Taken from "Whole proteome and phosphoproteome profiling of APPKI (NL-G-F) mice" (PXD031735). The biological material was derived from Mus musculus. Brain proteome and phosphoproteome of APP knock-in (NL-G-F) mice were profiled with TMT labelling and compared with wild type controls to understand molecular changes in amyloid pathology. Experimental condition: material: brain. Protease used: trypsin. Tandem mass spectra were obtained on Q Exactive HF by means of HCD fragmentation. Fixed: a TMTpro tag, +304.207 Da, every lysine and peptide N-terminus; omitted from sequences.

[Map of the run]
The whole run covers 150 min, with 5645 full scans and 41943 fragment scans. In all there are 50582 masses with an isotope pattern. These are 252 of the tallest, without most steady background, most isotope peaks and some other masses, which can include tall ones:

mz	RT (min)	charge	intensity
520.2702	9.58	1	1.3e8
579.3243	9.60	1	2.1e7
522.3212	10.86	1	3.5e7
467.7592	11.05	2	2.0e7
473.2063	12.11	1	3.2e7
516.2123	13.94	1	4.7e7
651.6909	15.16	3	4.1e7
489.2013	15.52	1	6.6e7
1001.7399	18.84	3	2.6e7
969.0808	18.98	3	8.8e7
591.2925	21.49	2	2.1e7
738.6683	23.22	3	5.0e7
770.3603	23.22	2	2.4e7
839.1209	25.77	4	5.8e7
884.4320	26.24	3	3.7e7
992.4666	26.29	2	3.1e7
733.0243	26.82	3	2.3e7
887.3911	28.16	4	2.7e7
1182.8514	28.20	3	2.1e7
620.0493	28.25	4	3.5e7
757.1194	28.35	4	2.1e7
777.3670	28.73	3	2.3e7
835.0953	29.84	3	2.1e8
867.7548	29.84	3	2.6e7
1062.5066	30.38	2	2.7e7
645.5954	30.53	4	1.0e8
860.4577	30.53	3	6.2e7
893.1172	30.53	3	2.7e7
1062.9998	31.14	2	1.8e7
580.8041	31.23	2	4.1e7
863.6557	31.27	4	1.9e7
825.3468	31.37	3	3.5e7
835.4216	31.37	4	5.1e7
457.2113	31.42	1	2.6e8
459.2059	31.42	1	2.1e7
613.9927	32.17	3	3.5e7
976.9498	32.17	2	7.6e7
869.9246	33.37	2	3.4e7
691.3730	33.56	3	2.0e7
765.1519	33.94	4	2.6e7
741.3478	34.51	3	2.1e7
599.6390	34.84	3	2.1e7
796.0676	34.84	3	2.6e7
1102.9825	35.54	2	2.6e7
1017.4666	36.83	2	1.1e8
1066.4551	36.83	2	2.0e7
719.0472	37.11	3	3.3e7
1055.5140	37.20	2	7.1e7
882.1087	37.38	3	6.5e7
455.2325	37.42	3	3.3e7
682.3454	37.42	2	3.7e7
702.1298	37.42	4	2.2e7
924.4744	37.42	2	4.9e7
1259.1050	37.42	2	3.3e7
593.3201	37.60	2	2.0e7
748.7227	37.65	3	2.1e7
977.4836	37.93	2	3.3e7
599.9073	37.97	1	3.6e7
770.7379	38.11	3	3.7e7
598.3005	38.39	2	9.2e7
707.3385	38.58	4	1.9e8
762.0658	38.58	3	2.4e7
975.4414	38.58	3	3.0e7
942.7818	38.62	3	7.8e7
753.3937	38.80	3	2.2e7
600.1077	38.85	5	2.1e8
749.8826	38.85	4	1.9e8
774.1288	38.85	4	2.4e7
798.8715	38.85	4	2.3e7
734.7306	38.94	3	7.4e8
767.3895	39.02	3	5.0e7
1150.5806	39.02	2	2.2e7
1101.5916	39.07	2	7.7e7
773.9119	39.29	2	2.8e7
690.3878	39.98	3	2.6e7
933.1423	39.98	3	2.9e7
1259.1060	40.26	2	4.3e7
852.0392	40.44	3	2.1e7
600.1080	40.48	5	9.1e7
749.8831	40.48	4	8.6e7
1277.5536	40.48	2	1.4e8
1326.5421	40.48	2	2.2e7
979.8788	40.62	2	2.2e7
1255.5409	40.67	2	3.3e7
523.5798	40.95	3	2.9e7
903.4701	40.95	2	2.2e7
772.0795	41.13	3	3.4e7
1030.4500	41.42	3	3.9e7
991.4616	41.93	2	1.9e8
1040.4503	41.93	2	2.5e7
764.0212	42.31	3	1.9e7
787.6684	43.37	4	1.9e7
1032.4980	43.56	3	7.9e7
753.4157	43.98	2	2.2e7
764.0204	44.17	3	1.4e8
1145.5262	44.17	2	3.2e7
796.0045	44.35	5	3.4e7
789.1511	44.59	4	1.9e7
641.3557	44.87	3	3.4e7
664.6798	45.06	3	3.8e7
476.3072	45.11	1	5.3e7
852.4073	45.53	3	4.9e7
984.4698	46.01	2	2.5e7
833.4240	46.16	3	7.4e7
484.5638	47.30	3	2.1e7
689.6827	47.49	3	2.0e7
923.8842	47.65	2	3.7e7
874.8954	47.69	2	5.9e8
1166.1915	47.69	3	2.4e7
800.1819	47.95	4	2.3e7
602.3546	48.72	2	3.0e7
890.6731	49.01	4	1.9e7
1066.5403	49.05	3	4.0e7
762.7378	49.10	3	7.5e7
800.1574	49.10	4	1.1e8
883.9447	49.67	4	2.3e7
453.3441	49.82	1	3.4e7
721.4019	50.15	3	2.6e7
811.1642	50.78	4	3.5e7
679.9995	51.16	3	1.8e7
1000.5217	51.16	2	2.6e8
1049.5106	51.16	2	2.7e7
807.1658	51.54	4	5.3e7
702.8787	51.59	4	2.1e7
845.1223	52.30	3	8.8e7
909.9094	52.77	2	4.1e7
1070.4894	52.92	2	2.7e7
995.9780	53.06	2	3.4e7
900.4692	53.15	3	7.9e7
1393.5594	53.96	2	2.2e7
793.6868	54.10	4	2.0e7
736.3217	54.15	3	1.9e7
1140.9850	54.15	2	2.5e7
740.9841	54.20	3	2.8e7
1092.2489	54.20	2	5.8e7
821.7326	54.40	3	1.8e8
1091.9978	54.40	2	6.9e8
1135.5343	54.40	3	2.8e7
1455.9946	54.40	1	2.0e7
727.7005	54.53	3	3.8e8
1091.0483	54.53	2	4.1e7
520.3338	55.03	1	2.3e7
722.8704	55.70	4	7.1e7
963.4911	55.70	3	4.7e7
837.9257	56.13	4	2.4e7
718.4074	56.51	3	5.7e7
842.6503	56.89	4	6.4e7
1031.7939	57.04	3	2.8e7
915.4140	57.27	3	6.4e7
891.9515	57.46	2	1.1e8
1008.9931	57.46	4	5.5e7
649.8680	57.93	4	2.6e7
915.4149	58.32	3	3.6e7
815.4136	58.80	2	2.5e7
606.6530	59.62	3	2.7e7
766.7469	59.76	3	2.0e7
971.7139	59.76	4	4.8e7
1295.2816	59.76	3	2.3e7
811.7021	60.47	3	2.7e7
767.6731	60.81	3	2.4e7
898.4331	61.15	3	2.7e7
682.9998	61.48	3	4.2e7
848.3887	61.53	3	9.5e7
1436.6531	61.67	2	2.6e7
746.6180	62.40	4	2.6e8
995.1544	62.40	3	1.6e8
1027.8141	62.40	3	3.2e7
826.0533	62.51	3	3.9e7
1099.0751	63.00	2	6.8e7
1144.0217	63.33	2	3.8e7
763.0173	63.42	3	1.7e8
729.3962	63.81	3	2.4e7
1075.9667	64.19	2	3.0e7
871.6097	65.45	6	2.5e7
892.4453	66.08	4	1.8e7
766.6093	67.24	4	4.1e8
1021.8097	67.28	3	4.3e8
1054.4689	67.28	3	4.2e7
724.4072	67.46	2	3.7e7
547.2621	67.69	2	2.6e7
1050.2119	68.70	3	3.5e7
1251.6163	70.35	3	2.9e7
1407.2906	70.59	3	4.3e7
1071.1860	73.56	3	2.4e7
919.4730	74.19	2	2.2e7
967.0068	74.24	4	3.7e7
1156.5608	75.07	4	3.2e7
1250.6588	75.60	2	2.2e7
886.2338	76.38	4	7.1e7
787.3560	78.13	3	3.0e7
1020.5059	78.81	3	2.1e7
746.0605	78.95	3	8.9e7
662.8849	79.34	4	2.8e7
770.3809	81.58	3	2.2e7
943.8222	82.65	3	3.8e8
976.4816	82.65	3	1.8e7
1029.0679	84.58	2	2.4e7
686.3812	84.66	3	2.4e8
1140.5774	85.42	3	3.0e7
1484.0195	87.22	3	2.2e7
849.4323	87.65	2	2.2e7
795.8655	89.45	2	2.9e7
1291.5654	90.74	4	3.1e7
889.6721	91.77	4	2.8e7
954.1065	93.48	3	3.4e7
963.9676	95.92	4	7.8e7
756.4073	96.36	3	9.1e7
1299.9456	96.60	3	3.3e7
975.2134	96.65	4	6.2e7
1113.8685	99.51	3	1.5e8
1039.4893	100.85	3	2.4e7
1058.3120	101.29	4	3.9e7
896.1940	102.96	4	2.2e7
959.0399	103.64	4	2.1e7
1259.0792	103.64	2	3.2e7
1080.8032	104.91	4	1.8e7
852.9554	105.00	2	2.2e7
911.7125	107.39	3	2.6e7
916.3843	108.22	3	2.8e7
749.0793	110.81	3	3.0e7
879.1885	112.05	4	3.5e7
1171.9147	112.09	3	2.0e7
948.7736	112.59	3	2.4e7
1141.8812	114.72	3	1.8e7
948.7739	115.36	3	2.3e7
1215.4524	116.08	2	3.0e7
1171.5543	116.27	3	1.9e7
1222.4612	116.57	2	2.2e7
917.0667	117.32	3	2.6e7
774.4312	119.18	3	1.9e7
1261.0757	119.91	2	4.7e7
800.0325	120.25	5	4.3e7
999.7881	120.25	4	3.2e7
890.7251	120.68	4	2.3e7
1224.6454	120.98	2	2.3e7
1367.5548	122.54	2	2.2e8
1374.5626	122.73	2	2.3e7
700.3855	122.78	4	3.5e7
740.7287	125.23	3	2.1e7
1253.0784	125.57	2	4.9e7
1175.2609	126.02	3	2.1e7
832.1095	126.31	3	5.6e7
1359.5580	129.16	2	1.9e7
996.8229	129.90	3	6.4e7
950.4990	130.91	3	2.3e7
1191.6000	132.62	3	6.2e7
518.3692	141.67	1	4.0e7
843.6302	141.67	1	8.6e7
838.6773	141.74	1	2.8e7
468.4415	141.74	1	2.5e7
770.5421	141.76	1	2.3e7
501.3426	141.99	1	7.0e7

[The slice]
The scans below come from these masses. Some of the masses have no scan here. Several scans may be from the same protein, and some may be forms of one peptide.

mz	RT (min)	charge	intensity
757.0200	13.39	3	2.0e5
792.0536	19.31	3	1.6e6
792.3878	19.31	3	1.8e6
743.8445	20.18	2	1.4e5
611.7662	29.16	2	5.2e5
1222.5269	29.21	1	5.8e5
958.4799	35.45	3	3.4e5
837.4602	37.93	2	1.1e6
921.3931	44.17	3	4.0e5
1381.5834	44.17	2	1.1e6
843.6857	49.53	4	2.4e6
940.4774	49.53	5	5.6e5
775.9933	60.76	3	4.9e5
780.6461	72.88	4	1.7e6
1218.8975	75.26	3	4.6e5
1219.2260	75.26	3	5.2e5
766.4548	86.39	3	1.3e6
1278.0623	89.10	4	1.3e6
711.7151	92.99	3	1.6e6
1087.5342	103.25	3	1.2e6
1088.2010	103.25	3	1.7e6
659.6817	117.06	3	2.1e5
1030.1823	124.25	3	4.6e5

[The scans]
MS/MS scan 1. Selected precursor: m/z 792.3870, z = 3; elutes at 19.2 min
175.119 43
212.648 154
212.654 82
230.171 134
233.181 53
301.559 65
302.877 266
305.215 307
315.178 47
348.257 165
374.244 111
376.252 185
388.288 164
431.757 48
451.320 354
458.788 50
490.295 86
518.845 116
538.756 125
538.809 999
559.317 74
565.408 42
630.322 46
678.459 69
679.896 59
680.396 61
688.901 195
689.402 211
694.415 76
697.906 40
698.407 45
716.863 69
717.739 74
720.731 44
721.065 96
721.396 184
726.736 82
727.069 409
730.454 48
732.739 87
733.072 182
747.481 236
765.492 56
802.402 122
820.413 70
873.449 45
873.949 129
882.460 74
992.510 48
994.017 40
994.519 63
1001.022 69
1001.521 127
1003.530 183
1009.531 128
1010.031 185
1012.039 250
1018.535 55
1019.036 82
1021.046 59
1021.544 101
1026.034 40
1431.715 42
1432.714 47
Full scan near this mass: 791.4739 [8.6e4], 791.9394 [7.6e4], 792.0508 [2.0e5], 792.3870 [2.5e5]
Matched peaks:
451.320  y1 +K
678.459  y3 +AR
376.252  b1 +A
490.295  b2 +N
747.481  y4-H3PO4
374.244  y4-H3PO4++
431.757  y5-H3PO4++
688.901  y10-H3PO4++
559.317  b3-H3PO4
802.402  b5-H3PO4
1431.715  b11-H3PO4
348.257  a1
315.178  internal ASR
305.215  intact tag
689.402  y10-H3PO4++ isotope
1432.714  b11-H3PO4 isotope
Assignment: ANS[Phospho]QDSLASRDS[Phospho]ARK picked at isotope +1
Estimated confidence: very likely
Protein: Microtubule-associated protein 1S (Map1s, Q8C052)

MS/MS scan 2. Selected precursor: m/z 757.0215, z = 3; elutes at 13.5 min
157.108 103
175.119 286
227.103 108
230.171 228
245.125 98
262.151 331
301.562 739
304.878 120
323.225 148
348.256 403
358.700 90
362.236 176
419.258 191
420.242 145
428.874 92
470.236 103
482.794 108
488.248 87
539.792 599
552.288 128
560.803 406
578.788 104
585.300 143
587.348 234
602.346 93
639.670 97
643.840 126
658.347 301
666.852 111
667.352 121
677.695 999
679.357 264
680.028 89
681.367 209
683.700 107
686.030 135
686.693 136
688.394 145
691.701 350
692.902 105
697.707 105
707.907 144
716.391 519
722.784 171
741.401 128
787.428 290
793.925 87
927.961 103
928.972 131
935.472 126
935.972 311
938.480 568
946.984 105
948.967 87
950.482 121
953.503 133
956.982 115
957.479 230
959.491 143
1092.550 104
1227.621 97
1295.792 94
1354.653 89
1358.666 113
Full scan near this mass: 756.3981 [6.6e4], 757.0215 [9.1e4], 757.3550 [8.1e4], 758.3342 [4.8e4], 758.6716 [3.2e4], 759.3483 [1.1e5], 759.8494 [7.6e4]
Matched peaks:
175.119  y1 +R
262.151  y2 +S
488.248  y4 +PE
741.401  y6 +PR
362.236  b1 +G
419.258  b2 +G
587.348  b4 +PA
716.391  b5 +E
787.428  b6 +A
157.108  y1-H2O
245.125  y2-NH3
470.236  y4-H2O
560.803  y10-H3PO4++
953.503  b8-H3PO4
688.394  a5
Assignment: GGPAEAPS[Phospho]PRGS[Phospho]PRPESR
Estimated confidence: near certain
Protein: Transmembrane protein 245 (Tmem245, B1AZA5)

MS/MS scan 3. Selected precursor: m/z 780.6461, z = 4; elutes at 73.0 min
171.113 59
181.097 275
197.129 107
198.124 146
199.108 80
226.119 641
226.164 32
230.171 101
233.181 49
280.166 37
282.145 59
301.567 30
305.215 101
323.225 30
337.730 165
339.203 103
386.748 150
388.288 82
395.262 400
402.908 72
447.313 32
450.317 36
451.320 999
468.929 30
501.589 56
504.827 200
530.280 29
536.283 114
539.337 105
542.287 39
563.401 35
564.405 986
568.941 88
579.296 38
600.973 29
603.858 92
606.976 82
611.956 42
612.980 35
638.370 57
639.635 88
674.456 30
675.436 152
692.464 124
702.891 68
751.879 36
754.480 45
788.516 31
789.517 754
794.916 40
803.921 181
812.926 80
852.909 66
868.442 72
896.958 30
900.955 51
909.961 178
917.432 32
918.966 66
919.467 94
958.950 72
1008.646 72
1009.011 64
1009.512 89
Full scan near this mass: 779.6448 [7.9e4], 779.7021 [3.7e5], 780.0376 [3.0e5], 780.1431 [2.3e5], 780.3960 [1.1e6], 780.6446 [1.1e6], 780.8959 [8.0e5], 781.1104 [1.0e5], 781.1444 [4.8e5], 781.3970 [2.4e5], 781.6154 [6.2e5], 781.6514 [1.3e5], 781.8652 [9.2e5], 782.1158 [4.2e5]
Matched peaks:
451.320  y1 +K
226.164  y1++
564.405  y2 +L
692.464  y3 +Q
789.517  y4 +P
395.262  y4++
447.313  b2++ +KR
1008.646  b3 +D
504.827  b3++
674.456  y3-H2O
675.436  y3-NH3
386.748  y4-NH3++
539.337  b4-H3PO4++
603.858  b5-H3PO4++
751.879  b7-H3PO4++
852.909  b9-H3PO4++
917.432  b10-H3PO4++
171.113  internal TP-CO
181.097  internal TP-H2O
197.129  internal VP
198.124  internal PQ-CO
199.108  internal TP
226.119  internal PQ
339.203  internal PQL
305.215  intact tag
Assignment: KRDS[Phospho]ES[Phospho]ESDETPTVPQLK picked at isotope +1
Estimated confidence: likely
Competing matches: KRDS[Phospho]ESES[Phospho]DETPTVPQLK picked at isotope +1 - long shot; KRDS[Phospho]ESESDET[Phospho]PTVPQLK picked at isotope +1 - long shot
Protein: H/ACA ribonucleoprotein complex subunit DKC1 (Dkc1, Q9ESX5)

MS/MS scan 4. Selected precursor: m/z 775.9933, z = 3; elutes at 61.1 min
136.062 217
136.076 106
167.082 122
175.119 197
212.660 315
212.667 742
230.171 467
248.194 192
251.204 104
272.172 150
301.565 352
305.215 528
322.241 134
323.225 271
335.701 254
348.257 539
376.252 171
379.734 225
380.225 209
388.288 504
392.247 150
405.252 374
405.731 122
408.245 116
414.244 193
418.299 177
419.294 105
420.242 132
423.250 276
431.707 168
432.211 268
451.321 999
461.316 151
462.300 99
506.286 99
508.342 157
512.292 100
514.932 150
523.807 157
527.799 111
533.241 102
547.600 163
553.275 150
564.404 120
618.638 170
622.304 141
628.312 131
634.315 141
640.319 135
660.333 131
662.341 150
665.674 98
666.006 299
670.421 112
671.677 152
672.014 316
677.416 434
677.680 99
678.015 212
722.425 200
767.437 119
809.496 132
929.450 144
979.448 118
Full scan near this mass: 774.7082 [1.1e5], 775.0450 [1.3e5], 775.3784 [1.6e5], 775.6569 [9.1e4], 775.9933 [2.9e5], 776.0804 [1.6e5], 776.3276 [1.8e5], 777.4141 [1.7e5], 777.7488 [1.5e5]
Matched peaks: nothing assigned
Assignment: unidentified

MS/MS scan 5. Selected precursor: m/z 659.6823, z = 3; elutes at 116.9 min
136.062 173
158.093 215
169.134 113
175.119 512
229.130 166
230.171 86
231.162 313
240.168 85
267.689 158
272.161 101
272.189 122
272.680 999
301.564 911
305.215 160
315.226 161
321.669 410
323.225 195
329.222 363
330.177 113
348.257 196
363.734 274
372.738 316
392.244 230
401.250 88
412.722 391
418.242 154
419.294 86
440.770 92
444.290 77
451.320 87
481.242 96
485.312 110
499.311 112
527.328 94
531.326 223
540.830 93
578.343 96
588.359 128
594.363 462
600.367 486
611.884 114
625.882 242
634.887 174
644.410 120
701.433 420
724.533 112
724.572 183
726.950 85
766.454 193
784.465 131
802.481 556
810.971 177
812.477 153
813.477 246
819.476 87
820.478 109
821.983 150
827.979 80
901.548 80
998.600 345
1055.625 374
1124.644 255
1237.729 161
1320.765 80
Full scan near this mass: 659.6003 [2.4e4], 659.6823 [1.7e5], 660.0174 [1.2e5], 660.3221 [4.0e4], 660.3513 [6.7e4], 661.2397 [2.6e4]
Matched peaks:
175.119  y1 +R
418.242  y4 +ATA
531.326  y5 +L
644.410  y6 +L
701.433  y7 +G
802.481  y8 +T
901.548  y9 +V
998.600  y10 +P
1055.625  y11 +G
231.162  b1++ +R
321.669  b2++ +T[Phospho]
158.093  y1-NH3
229.130  y2-NH3
330.177  y3-NH3
784.465  y8-H2O
1124.644  y12-H3PO4
1237.729  y13-H3PO4
272.680  b2-H3PO4++
329.222  b3-H3PO4++
412.722  b4-H3PO4++
272.161  internal TGL
305.215  intact tag
Assignment: RT[Phospho]LS[Phospho]GPVTGLLATAR
Estimated confidence: near certain
Protein: Caskin-1 (Caskin1, Q6P9K8)

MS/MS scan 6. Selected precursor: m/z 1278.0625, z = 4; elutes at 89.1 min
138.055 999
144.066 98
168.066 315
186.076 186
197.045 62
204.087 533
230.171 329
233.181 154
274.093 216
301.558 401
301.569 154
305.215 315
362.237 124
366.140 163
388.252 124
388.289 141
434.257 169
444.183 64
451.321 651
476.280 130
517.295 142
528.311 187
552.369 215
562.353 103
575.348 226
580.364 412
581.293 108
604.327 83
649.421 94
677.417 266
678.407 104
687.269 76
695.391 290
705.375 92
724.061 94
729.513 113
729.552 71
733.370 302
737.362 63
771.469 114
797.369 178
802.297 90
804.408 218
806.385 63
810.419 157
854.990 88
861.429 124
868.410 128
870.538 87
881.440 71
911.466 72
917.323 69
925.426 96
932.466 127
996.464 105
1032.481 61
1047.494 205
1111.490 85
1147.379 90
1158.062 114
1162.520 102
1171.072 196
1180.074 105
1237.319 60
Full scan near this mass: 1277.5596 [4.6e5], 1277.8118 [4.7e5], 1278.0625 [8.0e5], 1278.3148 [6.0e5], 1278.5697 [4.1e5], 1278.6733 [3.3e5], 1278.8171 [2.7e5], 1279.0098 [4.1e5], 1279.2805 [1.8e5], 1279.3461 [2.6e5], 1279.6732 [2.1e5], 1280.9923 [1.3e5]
Matched peaks:
451.321  y1 +K
580.364  y2 +E
695.391  y3 +D
810.419  y4 +D
678.407  y6++ +LK
581.293  b2 +M[Oxidation]E
797.369  b4 +SE
868.410  b5 +A
925.426  b6 +G
996.464  b7 +A
1111.490  b8 +D
562.353  y2-H2O
854.990  y9-NH3++
517.295  b2-CH4SO
604.327  b3-CH4SO
733.370  b4-CH4SO
804.408  b5-CH4SO
861.429  b6-CH4SO
932.466  b7-CH4SO
1047.494  b8-CH4SO
1162.520  b9-CH4SO
444.183  internal DRGD
305.215  intact tag
Assignment: M[Oxidation]ESEAGADDS[Phospho]AEEGDLLDDDDN[Deamidated]EDRGDDQLELKDDEK picked at isotope +1
Estimated confidence: toss-up
Competing matches: M[Oxidation]ESEAGADDS[Phospho]AEEGDLLDDDDNEDRGDDQLELKDDEK picked at isotope +2 - long shot; M[Oxidation]ESEAGADDS[Phospho]AEEGDLLDDDDNEDRGDDQ[Deamidated]LELKDDEK picked at isotope +1 - long shot
Protein: Heterogeneous nuclear ribonucleoproteins C1/C2 (Hnrnpc, Q9Z204)

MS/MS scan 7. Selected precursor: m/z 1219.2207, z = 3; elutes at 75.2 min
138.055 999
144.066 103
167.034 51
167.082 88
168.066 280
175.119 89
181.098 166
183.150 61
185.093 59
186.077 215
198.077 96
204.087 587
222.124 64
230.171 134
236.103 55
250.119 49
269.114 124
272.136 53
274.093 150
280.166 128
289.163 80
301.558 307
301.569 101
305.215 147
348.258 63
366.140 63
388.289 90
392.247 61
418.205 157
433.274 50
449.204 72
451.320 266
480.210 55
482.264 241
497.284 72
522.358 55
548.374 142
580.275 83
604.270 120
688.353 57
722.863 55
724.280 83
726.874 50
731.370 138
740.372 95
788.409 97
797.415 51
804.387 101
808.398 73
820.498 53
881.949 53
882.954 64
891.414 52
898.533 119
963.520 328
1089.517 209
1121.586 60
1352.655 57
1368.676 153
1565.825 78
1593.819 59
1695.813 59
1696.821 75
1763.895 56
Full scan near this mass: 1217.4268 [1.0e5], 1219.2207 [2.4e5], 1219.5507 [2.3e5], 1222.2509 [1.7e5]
Matched peaks:
289.163  y2 +RN
418.205  y3 +E
604.270  y5 +GE
804.387  y7 +SL
891.414  y8 +S
1089.517  y10 +PT
963.520  b6
482.264  b6++
1121.586  b8 +TG
740.372  b12++
272.136  y2-NH3
1368.676  y13-H3PO4
1695.813  y16-H3PO4
731.370  b12-H2O++
788.409  b13-NH3++
881.949  b15-H3PO4++
305.215  intact tag
1696.821  y16-H3PO4 isotope
Assignment: RSNSVDTGPSSSLST[Phospho]PTEPLS[Phospho]PTSSLGEERN picked at isotope +2
Estimated confidence: toss-up
Competing matches: RSNSVDTGPSSS[Phospho]LSTPTEPLS[Phospho]PTSSLGEERN picked at isotope +2 - long shot; RSNSVDTGPSSSLS[Phospho]TPTEPLS[Phospho]PTSSLGEERN picked at isotope +2 - long shot; RSNSVDTGPS[Phospho]SSLSTPTEPLS[Phospho]PTSSLGEERN picked at isotope +2 - long shot
Protein: Glycogen [starch] synthase, muscle (Gys1, Q9Z1E4), if the peptide is right

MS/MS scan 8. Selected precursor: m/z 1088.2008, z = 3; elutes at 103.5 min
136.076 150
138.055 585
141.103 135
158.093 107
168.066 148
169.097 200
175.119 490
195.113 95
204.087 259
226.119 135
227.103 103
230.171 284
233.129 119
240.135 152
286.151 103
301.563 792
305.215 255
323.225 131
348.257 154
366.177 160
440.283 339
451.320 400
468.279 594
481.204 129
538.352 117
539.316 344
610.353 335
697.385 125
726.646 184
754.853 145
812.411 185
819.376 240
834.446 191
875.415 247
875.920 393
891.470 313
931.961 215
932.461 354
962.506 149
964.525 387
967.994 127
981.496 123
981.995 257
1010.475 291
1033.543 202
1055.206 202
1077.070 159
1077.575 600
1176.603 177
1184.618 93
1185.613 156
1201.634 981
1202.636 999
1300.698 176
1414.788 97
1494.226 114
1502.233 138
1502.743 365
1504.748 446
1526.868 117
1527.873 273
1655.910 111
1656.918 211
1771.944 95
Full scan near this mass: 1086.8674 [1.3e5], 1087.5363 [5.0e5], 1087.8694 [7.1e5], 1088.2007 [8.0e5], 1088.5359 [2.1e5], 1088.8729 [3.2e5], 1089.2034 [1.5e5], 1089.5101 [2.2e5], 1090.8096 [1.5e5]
Matched peaks:
175.119  y1 +R
834.446  y7
891.470  y8 +G
962.506  y9 +A
1033.543  y10 +A
1201.634  y12 +PA
1300.698  y13 +V
1526.868  y15 +LL
1655.910  y16 +E
1077.070  y20++
468.279  b1 +Y
539.316  b2 +A
610.353  b3 +A
697.385  b4 +S
812.411  b5 +D
158.093  y1-NH3
286.151  y2-NH3
1010.475  b7-H3PO4
875.415  b13-H3PO4++
931.961  b14-H3PO4++
981.496  b15-H3PO4++
440.283  a1
226.119  internal AGP
240.135  internal PAA
136.076  imm. Y
305.215  intact tag
875.920  b13-H3PO4++ isotope
932.461  b14-H3PO4++ isotope
981.995  b15-H3PO4++ isotope
1077.575  y20++ isotope
1202.636  y12 isotope
1527.873  y15 isotope
1656.918  y16 isotope
Assignment: YAASDS[Phospho]EPERDELLVPAAAGPYATVQR picked at isotope +2
Estimated confidence: near certain
Protein: Caskin-1 (Caskin1, Q6P9K8)

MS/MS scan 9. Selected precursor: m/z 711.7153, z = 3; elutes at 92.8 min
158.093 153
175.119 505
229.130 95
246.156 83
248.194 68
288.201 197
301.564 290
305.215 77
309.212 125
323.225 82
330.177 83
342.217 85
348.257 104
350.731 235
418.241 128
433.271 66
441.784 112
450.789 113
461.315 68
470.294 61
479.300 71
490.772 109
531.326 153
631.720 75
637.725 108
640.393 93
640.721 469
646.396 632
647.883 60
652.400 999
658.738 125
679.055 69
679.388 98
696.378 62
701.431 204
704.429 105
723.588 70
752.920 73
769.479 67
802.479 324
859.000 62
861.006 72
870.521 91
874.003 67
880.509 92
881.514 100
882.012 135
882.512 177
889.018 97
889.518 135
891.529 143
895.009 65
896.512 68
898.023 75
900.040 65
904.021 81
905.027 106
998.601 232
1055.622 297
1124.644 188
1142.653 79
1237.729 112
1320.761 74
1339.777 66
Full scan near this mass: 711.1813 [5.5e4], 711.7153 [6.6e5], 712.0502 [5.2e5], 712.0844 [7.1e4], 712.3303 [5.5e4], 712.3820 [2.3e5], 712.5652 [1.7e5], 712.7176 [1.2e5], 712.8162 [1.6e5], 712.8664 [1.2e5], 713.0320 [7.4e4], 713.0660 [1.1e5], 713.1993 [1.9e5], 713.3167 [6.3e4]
Against scan 5, this peptide measures about 156.10 Da heavier. Shared peaks include that scan's y1, y4, y5, y7, y8, y10 and y11. Shifted by that mass, divided by the ion's charge: that scan's b1++ to 309.212 (b2++ here).
Matched peaks:
175.119  y1 +R
246.156  y2 +A
418.241  y4 +AT
531.326  y5 +L
701.431  y7 +GL
802.479  y8 +T
998.601  y10 +PV
1055.622  y11 +G
461.315  b1 +R
309.212  b2++ +R
158.093  y1-NH3
229.130  y2-NH3
330.177  y3-NH3
342.217  y7-H2O++
1124.644  y12-H3PO4
1237.729  y13-H3PO4
350.731  b3-H3PO4++
490.772  b5-H3PO4++
696.378  b10-H3PO4++
752.920  b11-H3PO4++
679.055  p-H3PO4+++
305.215  intact tag
679.388  p-H3PO4+++ isotope
Assignment: RRT[Phospho]LS[Phospho]GPVTGLLATAR
Estimated confidence: near certain
Protein: Caskin-1 (Caskin1, Q6P9K8)

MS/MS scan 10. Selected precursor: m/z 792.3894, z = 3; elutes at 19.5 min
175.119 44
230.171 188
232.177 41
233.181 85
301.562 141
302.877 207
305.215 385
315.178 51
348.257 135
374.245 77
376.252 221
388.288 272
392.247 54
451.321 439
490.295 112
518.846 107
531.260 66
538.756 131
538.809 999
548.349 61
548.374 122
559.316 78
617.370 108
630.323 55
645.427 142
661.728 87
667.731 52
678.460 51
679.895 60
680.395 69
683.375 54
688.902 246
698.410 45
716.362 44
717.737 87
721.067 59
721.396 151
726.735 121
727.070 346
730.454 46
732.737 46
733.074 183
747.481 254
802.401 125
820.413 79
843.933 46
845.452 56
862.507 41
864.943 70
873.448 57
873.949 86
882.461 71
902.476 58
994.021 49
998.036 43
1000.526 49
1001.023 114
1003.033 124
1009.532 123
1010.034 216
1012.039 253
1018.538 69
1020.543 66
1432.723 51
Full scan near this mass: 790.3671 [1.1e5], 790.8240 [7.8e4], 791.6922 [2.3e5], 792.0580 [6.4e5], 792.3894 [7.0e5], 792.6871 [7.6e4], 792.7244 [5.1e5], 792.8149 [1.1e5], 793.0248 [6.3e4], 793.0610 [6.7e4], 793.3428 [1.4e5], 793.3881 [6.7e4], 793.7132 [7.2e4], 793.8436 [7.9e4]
Matched peaks:
451.321  y1 +K
678.460  y3 +AR
845.452  y4 +S[Phospho]
376.252  b1 +A
490.295  b2 +N
747.481  y4-H3PO4
374.245  y4-H3PO4++
862.507  y5-H3PO4
688.902  y10-H3PO4++
559.316  b3-H3PO4
802.401  b5-H3PO4
716.362  b11-H3PO4++
348.257  a1
315.178  internal ASR
305.215  intact tag
Assignment: ANS[Phospho]QDSLASRDS[Phospho]ARK picked at isotope +1
Estimated confidence: very likely
Protein: Microtubule-associated protein 1S (Map1s, Q8C052)

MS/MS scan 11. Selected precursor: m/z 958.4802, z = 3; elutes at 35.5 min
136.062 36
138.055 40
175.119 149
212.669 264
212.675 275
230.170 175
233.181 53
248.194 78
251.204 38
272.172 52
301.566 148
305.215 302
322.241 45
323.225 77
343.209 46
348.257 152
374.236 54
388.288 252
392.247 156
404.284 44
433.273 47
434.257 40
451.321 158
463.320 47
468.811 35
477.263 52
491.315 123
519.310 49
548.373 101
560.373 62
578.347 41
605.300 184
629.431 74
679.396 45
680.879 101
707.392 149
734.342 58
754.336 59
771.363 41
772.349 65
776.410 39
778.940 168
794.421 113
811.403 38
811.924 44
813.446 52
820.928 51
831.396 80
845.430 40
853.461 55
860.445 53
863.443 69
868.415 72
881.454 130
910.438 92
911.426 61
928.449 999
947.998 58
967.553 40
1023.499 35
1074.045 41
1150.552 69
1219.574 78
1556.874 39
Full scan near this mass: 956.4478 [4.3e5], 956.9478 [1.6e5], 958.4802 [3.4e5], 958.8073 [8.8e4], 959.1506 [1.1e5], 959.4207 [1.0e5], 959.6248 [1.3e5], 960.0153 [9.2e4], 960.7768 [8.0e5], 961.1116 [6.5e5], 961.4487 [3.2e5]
Matched peaks:
175.119  y1 +R
605.300  y7
734.342  y8 +E
831.396  y9 +P
928.449  y10 +P
680.879  y11++ +K
1556.874  y13 +PV
778.940  y13++
392.247  b1 +S
491.315  b2 +V
578.347  b3 +S
707.392  b4 +E
794.421  b5 +S
881.454  b6 +S
1150.552  b9 +PGD
910.438  y10-H2O
911.426  y10-NH3
813.446  y14-H3PO4++
947.998  y17-H3PO4++
776.410  b5-H2O
863.443  b6-H2O
1219.574  b10-H3PO4
463.320  a2
679.396  a4
853.461  a6
629.431  internal PVK
305.215  intact tag
Assignment: SVSESSPGDS[Phospho]PVKPPEGSSGAAR
Estimated confidence: near certain
Protein: Caskin-1 (Caskin1, Q6P9K8)

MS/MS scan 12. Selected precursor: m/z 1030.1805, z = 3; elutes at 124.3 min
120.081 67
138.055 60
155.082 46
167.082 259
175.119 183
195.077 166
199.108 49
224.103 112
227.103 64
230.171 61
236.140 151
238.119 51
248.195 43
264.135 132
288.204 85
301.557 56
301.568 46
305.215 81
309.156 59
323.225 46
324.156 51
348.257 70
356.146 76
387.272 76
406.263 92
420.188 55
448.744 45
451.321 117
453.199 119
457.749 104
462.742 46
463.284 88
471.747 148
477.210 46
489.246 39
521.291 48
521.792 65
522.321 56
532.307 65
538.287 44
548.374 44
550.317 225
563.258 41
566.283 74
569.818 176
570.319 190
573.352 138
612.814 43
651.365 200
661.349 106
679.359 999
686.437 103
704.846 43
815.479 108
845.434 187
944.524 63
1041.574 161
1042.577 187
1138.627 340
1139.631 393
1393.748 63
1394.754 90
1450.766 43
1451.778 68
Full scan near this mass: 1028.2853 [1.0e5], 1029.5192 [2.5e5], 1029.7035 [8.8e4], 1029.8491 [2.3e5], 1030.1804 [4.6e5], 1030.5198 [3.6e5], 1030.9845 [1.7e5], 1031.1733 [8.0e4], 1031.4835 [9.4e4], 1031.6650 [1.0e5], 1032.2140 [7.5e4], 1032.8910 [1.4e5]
Matched peaks:
175.119  y1 +R
288.204  y2 +L
387.272  y3 +V
573.352  y4 +W
686.437  y5 +I
815.479  y6 +E
944.524  y7 +E
1041.574  y8 +P
521.291  y8++
1138.627  y9 +P
569.818  y9++
1393.748  y12 +PSA
1450.766  y13 +G
406.263  b1 +T
463.284  b2 +G
550.317  b3 +S
679.359  b4 +E
532.307  b3-H2O
661.349  b4-H2O
845.434  b6-H3PO4
522.321  a3
651.365  a4
155.082  internal GP
199.108  internal EP-CO
227.103  internal EP
324.156  internal PPE
356.146  internal PEE
453.199  internal PPEE
566.283  internal PPEEI
305.215  intact tag
521.792  y8++ isotope
570.319  y9++ isotope
1042.577  y8 isotope
1139.631  y9 isotope
1394.754  y12 isotope
1451.778  y13 isotope
Assignment: TGSEPS[Phospho]PPQGGGSLGPSAPPEEIWVLR picked at isotope +2
Estimated confidence: near certain
Protein: Caskin-1 (Caskin1, Q6P9K8)

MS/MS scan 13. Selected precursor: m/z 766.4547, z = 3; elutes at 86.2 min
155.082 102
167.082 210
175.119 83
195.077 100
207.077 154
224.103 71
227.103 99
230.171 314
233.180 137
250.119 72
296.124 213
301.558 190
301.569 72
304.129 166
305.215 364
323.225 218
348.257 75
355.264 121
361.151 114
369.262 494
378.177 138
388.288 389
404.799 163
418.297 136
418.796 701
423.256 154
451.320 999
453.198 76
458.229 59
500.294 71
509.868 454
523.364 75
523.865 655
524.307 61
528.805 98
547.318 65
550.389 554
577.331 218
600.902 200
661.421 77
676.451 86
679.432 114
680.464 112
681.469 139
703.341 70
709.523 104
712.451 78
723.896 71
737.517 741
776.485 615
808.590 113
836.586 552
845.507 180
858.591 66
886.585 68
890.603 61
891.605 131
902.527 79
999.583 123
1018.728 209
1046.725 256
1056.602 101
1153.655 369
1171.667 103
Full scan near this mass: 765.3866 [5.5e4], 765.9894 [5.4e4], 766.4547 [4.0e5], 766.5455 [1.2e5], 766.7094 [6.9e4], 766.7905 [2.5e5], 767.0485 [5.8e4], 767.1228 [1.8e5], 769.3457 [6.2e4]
Matched peaks:
451.320  y1 +K
550.389  y2 +V
679.432  y3 +E
776.485  y4 +P
737.517  b1 +K
369.262  b1++
836.586  b2 +V
418.796  b2++
1046.725  b4 +PL
523.865  b4++
600.902  b6++ +PG
661.421  y3-H2O
845.507  y5-H3PO4
423.256  y5-H3PO4++
902.527  y6-H3PO4
999.583  y7-H3PO4
500.294  y7-H3PO4++
1056.602  y8-H3PO4
528.805  y8-H3PO4++
1153.655  y9-H3PO4
577.331  y9-H3PO4++
712.451  b9-H3PO4++
709.523  a1
808.590  a2
1018.728  a4
155.082  internal PG
227.103  internal PE
305.215  intact tag
Assignment: KVPLPGPGS[Phospho]PEVK
Estimated confidence: near certain
Protein: Caskin-1 (Caskin1, Q6P9K8)

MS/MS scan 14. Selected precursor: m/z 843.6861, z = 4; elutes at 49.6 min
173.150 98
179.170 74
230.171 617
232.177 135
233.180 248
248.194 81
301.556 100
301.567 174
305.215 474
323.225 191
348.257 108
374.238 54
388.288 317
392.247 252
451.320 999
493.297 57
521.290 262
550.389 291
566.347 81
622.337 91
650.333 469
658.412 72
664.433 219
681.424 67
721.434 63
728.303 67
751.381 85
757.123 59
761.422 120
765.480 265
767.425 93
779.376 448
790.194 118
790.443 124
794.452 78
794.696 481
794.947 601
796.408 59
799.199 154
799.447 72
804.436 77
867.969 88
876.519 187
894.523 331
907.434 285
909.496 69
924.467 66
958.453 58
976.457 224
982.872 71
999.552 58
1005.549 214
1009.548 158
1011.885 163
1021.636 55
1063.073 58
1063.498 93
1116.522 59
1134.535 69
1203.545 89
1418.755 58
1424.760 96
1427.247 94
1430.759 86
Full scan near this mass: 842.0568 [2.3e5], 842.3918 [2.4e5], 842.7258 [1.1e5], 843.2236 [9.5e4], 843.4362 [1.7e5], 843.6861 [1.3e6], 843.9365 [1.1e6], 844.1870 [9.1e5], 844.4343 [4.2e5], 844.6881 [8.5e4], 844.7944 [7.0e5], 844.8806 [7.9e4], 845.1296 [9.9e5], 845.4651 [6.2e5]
Matched peaks:
451.320  y1 +K
550.389  y2 +V
664.433  y3 +N
765.480  y4 +T
894.523  y5 +E
1009.548  y6 +D
721.434  y7++ +K
658.412  y9+++ +VK
392.247  b1 +S
521.290  b2 +E
650.333  b3 +E
779.376  b4 +E
907.434  b5 +Q
374.238  y4-H2O++
876.519  y5-H2O
976.457  b6-H3PO4
1134.535  b8-H3PO4
493.297  a2
622.337  a3
751.381  a4
305.215  intact tag
Assignment: SEEEQS[Phospho]SAS[Phospho]VKKDETNVK
Estimated confidence: toss-up
Competing matches: SEEEQSS[Phospho]AS[Phospho]VKKDETNVK - toss-up
Protein: Heterogeneous nuclear ribonucleoproteins C1/C2 (Hnrnpc, Q9Z204)

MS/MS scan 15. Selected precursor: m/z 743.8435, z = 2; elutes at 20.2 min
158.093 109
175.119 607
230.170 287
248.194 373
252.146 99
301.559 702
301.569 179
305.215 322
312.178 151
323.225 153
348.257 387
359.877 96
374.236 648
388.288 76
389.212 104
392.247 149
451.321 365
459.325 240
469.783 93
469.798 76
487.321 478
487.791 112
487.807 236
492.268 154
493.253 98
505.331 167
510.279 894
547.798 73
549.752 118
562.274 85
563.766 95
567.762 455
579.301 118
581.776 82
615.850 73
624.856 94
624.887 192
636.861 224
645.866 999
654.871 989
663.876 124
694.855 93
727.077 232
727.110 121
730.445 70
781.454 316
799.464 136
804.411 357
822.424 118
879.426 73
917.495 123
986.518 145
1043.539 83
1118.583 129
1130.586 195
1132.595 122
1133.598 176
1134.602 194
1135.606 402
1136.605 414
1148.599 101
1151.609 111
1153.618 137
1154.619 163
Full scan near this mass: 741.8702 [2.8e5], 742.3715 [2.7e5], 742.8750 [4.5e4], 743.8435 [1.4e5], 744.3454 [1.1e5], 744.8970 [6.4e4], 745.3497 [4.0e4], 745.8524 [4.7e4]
Matched peaks:
175.119  y1 +R
312.178  y2 +H
510.279  y4 +PT
158.093  y1-NH3
492.268  y4-H2O
493.253  y4-NH3
579.301  y5-H3PO4
804.411  y7-H3PO4
917.495  y8-H3PO4
487.321  b2-H3PO4
879.426  b5-H3PO4
694.855  p-H3PO4++
305.215  intact tag
Assignment: S[Phospho]LPQS[Phospho]PTHR
Estimated confidence: very likely
Protein: Caskin-1 (Caskin1, Q6P9K8)

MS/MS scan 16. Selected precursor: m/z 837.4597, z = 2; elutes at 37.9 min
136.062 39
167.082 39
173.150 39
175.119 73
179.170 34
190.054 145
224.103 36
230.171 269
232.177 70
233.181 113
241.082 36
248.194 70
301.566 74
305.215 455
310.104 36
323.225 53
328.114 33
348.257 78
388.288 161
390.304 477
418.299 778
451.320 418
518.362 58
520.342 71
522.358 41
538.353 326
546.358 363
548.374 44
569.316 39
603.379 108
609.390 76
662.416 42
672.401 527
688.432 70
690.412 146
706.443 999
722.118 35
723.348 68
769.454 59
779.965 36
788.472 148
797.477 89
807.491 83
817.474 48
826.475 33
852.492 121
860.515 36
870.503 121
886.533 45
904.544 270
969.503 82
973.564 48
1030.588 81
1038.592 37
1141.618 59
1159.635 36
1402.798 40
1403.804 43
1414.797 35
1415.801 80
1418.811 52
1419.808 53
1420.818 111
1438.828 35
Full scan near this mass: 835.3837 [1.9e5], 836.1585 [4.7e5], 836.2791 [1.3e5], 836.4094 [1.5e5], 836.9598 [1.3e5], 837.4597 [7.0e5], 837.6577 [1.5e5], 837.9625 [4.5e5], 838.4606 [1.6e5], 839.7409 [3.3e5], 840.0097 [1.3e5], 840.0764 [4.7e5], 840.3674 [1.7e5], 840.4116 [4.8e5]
Matched peaks:
451.320  y1 +K
538.353  y2 +S
609.390  y3 +A
706.443  y4 +P
807.491  y5 +T
904.544  y6 +P
418.299  b1 +I
546.358  b2 +Q
603.379  b3 +G
520.342  y2-H2O
688.432  y4-H2O
886.533  y6-H2O
973.564  y7-H3PO4
1030.588  y8-H3PO4
672.401  b4-H3PO4
769.454  b5-H3PO4
870.503  b6-H3PO4
1038.592  b8-H3PO4
390.304  a1
518.362  a2
788.472  p-H3PO4++
305.215  intact tag
Assignment: IQGS[Phospho]PTPASK
Estimated confidence: near certain
Protein: Caskin-1 (Caskin1, Q6P9K8)

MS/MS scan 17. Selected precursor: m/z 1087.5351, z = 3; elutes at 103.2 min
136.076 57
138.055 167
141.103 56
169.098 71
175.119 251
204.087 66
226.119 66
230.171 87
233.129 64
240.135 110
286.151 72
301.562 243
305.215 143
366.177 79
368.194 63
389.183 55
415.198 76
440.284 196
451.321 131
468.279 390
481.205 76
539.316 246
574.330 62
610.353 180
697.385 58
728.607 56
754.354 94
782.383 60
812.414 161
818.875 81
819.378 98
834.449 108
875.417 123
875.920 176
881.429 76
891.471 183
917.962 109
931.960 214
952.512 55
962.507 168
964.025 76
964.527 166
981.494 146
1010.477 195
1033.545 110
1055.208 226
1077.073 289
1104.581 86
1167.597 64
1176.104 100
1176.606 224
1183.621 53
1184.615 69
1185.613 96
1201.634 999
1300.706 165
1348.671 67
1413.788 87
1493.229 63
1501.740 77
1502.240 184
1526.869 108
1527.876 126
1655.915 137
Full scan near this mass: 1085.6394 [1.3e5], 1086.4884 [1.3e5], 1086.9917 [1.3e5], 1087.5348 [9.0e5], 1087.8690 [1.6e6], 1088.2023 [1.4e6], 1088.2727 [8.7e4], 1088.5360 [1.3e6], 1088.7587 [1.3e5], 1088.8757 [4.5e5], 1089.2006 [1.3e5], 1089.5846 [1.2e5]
Matched peaks:
175.119  y1 +R
574.330  y5
834.449  y7 +PY
891.471  y8 +G
962.507  y9 +A
1033.545  y10 +A
1104.581  y11 +A
1201.634  y12 +P
1300.706  y13 +V
1413.788  y14 +L
1526.869  y15 +L
1655.915  y16 +E
964.025  y18++ +RD
1077.073  y20++ +PE
468.279  b1 +Y
539.316  b2 +A
610.353  b3 +A
697.385  b4 +S
812.414  b5 +D
286.151  y2-NH3
1183.621  y12-H2O
1184.615  y12-NH3
1176.104  y22-H3PO4++
881.429  b6-H3PO4
1010.477  b7-H3PO4
754.354  b11-H3PO4++
818.875  b12-H3PO4++
875.417  b13-H3PO4++
931.960  b14-H3PO4++
981.494  b15-H3PO4++
440.284  a1
141.103  internal PA-CO
169.098  internal PA
226.119  internal AGP
240.135  internal PAA
368.194  internal PAAAG
389.183  internal AGPY
136.076  imm. Y
305.215  intact tag
819.378  b12-H3PO4++ isotope
875.920  b13-H3PO4++ isotope
964.527  y18++ isotope
1176.606  y22-H3PO4++ isotope
1185.613  y12-NH3 isotope
1527.876  y15 isotope
Assignment: YAASDS[Phospho]EPERDELLVPAAAGPYATVQR
Estimated confidence: near certain
Protein: Caskin-1 (Caskin1, Q6P9K8)

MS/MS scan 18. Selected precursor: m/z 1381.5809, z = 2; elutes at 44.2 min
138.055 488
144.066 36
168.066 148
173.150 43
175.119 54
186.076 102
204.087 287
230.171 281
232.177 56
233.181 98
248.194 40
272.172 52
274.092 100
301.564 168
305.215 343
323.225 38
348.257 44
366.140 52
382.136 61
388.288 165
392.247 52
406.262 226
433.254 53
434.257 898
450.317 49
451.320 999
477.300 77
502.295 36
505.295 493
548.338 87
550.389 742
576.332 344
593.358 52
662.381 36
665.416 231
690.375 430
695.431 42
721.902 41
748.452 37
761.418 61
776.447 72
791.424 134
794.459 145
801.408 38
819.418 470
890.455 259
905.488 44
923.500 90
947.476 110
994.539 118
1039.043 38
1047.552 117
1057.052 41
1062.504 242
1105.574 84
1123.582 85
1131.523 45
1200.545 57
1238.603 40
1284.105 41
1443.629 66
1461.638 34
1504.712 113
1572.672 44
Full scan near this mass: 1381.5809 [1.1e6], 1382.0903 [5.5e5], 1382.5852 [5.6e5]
Matched peaks:
451.320  y1 +K
550.389  y2 +V
665.416  y3 +D
794.459  y4 +E
923.500  y5 +E
994.539  y6 +A
1123.582  y7 +E
1238.603  y8 +D
434.257  b1 +E
505.295  b2 +A
576.332  b3 +A
690.375  b4 +N
819.418  b5 +E
890.455  b6 +A
947.476  b7 +G
1062.504  b8 +D
776.447  y4-H2O
905.488  y5-H2O
1105.574  y7-H2O
801.408  b5-H2O
1131.523  b9-H3PO4
406.262  a1
477.300  a2
548.338  a3
662.381  a4
791.424  a5
305.215  intact tag
Assignment: EAANEAGDS[Phospho]S[Phospho]QDEAEEDVK
Estimated confidence: near certain
Protein: DNA-directed RNA polymerase III subunit RPC5 (Polr3e, Q9CZT4)

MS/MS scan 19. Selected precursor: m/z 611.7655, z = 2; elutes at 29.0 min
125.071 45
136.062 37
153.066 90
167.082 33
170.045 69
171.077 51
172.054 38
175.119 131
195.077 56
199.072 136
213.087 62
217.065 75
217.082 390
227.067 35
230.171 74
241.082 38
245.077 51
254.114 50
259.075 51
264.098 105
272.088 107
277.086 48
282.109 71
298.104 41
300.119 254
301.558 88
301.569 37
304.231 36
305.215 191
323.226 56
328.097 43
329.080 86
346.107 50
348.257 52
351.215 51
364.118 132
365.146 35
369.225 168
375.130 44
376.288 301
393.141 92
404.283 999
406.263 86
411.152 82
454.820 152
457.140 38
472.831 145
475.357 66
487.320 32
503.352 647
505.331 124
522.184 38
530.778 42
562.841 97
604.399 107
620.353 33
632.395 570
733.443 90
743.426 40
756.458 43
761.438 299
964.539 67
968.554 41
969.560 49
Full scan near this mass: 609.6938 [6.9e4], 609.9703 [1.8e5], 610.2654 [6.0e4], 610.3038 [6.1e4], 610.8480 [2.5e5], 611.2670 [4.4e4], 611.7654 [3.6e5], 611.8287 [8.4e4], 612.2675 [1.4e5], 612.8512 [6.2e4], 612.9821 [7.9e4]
Matched peaks:
404.283  b1 +V
503.352  b2 +V
632.395  b3 +E
761.438  b4 +E
217.082  y2-H3PO4
364.118  y3-H3PO4
743.426  b4-H2O
376.288  a1
475.357  a2
604.399  a3
733.443  a4
259.075  internal EM[Oxidation]-H2O
277.086  internal EM[Oxidation]
305.215  intact tag
Assignment: VVEEM[Oxidation]S[Phospho]E
Estimated confidence: near certain
Protein: H/ACA ribonucleoprotein complex subunit DKC1 (Dkc1, Q9ESX5)

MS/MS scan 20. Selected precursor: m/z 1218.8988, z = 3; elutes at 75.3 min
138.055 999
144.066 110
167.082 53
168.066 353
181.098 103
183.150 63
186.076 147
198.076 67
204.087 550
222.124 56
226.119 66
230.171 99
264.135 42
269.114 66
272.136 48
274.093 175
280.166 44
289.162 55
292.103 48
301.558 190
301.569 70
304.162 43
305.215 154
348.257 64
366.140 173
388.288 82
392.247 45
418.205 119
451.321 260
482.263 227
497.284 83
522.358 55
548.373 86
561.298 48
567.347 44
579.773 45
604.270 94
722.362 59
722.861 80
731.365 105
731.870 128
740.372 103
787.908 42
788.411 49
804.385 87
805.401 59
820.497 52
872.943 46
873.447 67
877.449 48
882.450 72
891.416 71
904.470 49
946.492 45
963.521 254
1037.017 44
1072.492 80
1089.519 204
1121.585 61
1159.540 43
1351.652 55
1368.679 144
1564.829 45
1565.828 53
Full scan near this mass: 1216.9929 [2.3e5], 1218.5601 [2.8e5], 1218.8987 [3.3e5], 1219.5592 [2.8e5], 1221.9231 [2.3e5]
Matched peaks:
289.162  y2 +RN
418.205  y3 +E
604.270  y5 +GE
804.385  y7 +SL
891.416  y8 +S
1089.519  y10 +PT
963.521  b6
482.263  b6++
1121.585  b8 +TG
561.298  b8++
272.136  y2-NH3
1072.492  y10-NH3
579.773  y11-H3PO4++
1368.679  y13-H3PO4
946.492  b6-NH3
731.365  b12-H3PO4++
787.908  b13-H3PO4++
305.215  intact tag
731.870  b12-H3PO4++ isotope
788.411  b13-H3PO4++ isotope
Assignment: RSNSVDTGPSSS[Phospho]LSTPTEPLS[Phospho]PTSSLGEERN picked at isotope +1
Estimated confidence: long shot
Competing matches: RSNSVDTGPS[Phospho]SSLSTPTEPLS[Phospho]PTSSLGEERN picked at isotope +1 - long shot; RSNSVDTGPSS[Phospho]SLSTPTEPLS[Phospho]PTSSLGEERN picked at isotope +1 - long shot; RSNSVDTGPSSSLST[Phospho]PTEPLS[Phospho]PTSSLGEERN picked at isotope +1 - long shot
Protein: Glycogen [starch] synthase, muscle (Gys1, Q9Z1E4), if the peptide is right

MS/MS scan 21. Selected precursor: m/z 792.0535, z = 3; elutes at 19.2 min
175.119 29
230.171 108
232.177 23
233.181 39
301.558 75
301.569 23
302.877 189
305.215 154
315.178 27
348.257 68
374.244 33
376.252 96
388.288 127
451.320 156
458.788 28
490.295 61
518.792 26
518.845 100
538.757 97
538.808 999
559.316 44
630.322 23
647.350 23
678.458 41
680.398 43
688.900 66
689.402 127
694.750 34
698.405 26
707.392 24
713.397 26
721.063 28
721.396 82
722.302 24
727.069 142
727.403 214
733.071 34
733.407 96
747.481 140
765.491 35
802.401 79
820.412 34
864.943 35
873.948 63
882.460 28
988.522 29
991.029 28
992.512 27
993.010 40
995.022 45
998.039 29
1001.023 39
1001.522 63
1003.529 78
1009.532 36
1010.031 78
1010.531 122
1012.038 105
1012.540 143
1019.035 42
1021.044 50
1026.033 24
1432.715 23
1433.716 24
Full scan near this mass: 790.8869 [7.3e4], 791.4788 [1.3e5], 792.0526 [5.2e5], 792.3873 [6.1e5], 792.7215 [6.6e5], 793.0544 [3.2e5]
Matched peaks:
451.320  y1 +K
678.458  y3 +AR
376.252  b1 +A
490.295  b2 +N
747.481  y4-H3PO4
374.244  y4-H3PO4++
688.900  y10-H3PO4++
559.316  b3-H3PO4
802.401  b5-H3PO4
348.257  a1
305.215  intact tag
Assignment: ANS[Phospho]QDSLASRDS[Phospho]ARK
Estimated confidence: likely
Competing matches: ANS[Phospho]QDS[Phospho]LASRDSARK - long shot; ANS[Phospho]QDSLAS[Phospho]RDSARK - long shot
Protein: Microtubule-associated protein 1S (Map1s, Q8C052)

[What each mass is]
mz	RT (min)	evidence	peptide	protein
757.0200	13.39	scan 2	GGPAEAPS[Phospho]PRGS[Phospho]PRPESR	Tmem245
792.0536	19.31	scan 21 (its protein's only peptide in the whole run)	ANS[Phospho]QDSLASRDS[Phospho]ARK (site uncertain)	Map1s (rests on one peptide)
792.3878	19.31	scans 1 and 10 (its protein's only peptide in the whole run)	ANS[Phospho]QDSLASRDS[Phospho]ARK picked at isotope +1	Map1s (rests on one peptide)
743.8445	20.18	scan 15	S[Phospho]LPQS[Phospho]PTHR	Caskin1
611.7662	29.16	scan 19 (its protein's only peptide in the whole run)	VVEEM[Oxidation]S[Phospho]E	Dkc1 (rests on one peptide)
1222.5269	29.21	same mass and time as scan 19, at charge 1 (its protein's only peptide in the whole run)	VVEEM[Oxidation]S[Phospho]E	Dkc1 (rests on one peptide)
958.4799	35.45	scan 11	SVSESSPGDS[Phospho]PVKPPEGSSGAAR	Caskin1
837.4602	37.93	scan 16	IQGS[Phospho]PTPASK	Caskin1
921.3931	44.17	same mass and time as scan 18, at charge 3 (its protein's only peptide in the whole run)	EAANEAGDS[Phospho]S[Phospho]QDEAEEDVK	Polr3e (rests on one peptide)
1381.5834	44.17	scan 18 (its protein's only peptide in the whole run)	EAANEAGDS[Phospho]S[Phospho]QDEAEEDVK	Polr3e (rests on one peptide)
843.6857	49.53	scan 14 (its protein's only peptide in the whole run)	SEEEQS[Phospho]SAS[Phospho]VKKDETNVK (site uncertain)	Hnrnpc (rests on one peptide)
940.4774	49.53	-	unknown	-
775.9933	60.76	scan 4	unknown	-
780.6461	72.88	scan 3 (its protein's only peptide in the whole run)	KRDS[Phospho]ES[Phospho]ESDETPTVPQLK picked at isotope +1 (site uncertain)	Dkc1 (rests on one peptide)
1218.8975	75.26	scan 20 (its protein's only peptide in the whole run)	RSNSVDTGPSSS[Phospho]LSTPTEPLS[Phospho]PTSSLGEERN picked at isotope +1 (only a guess)	Gys1, if the peptide is right (rests on one peptide)
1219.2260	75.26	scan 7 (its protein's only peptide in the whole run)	RSNSVDTGPSSSLST[Phospho]PTEPLS[Phospho]PTSSLGEERN picked at isotope +2 (only a guess)	Gys1, if the peptide is right (rests on one peptide)
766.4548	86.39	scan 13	KVPLPGPGS[Phospho]PEVK	Caskin1
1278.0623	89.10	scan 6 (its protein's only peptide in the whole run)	M[Oxidation]ESEAGADDS[Phospho]AEEGDLLDDDDN[Deamidated]EDRGDDQLELKDDEK picked at isotope +1 (uncertain)	Hnrnpc (rests on one peptide)
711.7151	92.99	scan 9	RRT[Phospho]LS[Phospho]GPVTGLLATAR	Caskin1
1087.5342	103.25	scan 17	YAASDS[Phospho]EPERDELLVPAAAGPYATVQR	Caskin1
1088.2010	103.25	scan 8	YAASDS[Phospho]EPERDELLVPAAAGPYATVQR picked at isotope +2	Caskin1
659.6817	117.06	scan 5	RT[Phospho]LS[Phospho]GPVTGLLATAR	Caskin1
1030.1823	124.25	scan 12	TGSEPS[Phospho]PPQGGGSLGPSAPPEEIWVLR picked at isotope +2	Caskin1

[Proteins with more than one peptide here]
- Scans 3 and 19: 2 peptides of H/ACA ribonucleoprotein complex subunit DKC1 (Dkc1, Q9ESX5). These scans cover residues 448-465 and 503-509 of its 509 residues.
- Scans 5, 8, 9, 11, 12, 13, 15, 16 and 17: 8 peptides of Caskin-1 (Caskin1, Q6P9K8). These scans cover residues 353-379, 423-445, 824-832, 888-914, 1065-1080 and 1241-1263 of its 1431 residues.
- Scans 6 and 14: 2 peptides of Heterogeneous nuclear ribonucleoproteins C1/C2 (Hnrnpc, Q9Z204). These scans cover residues 241-295 of its 313 residues.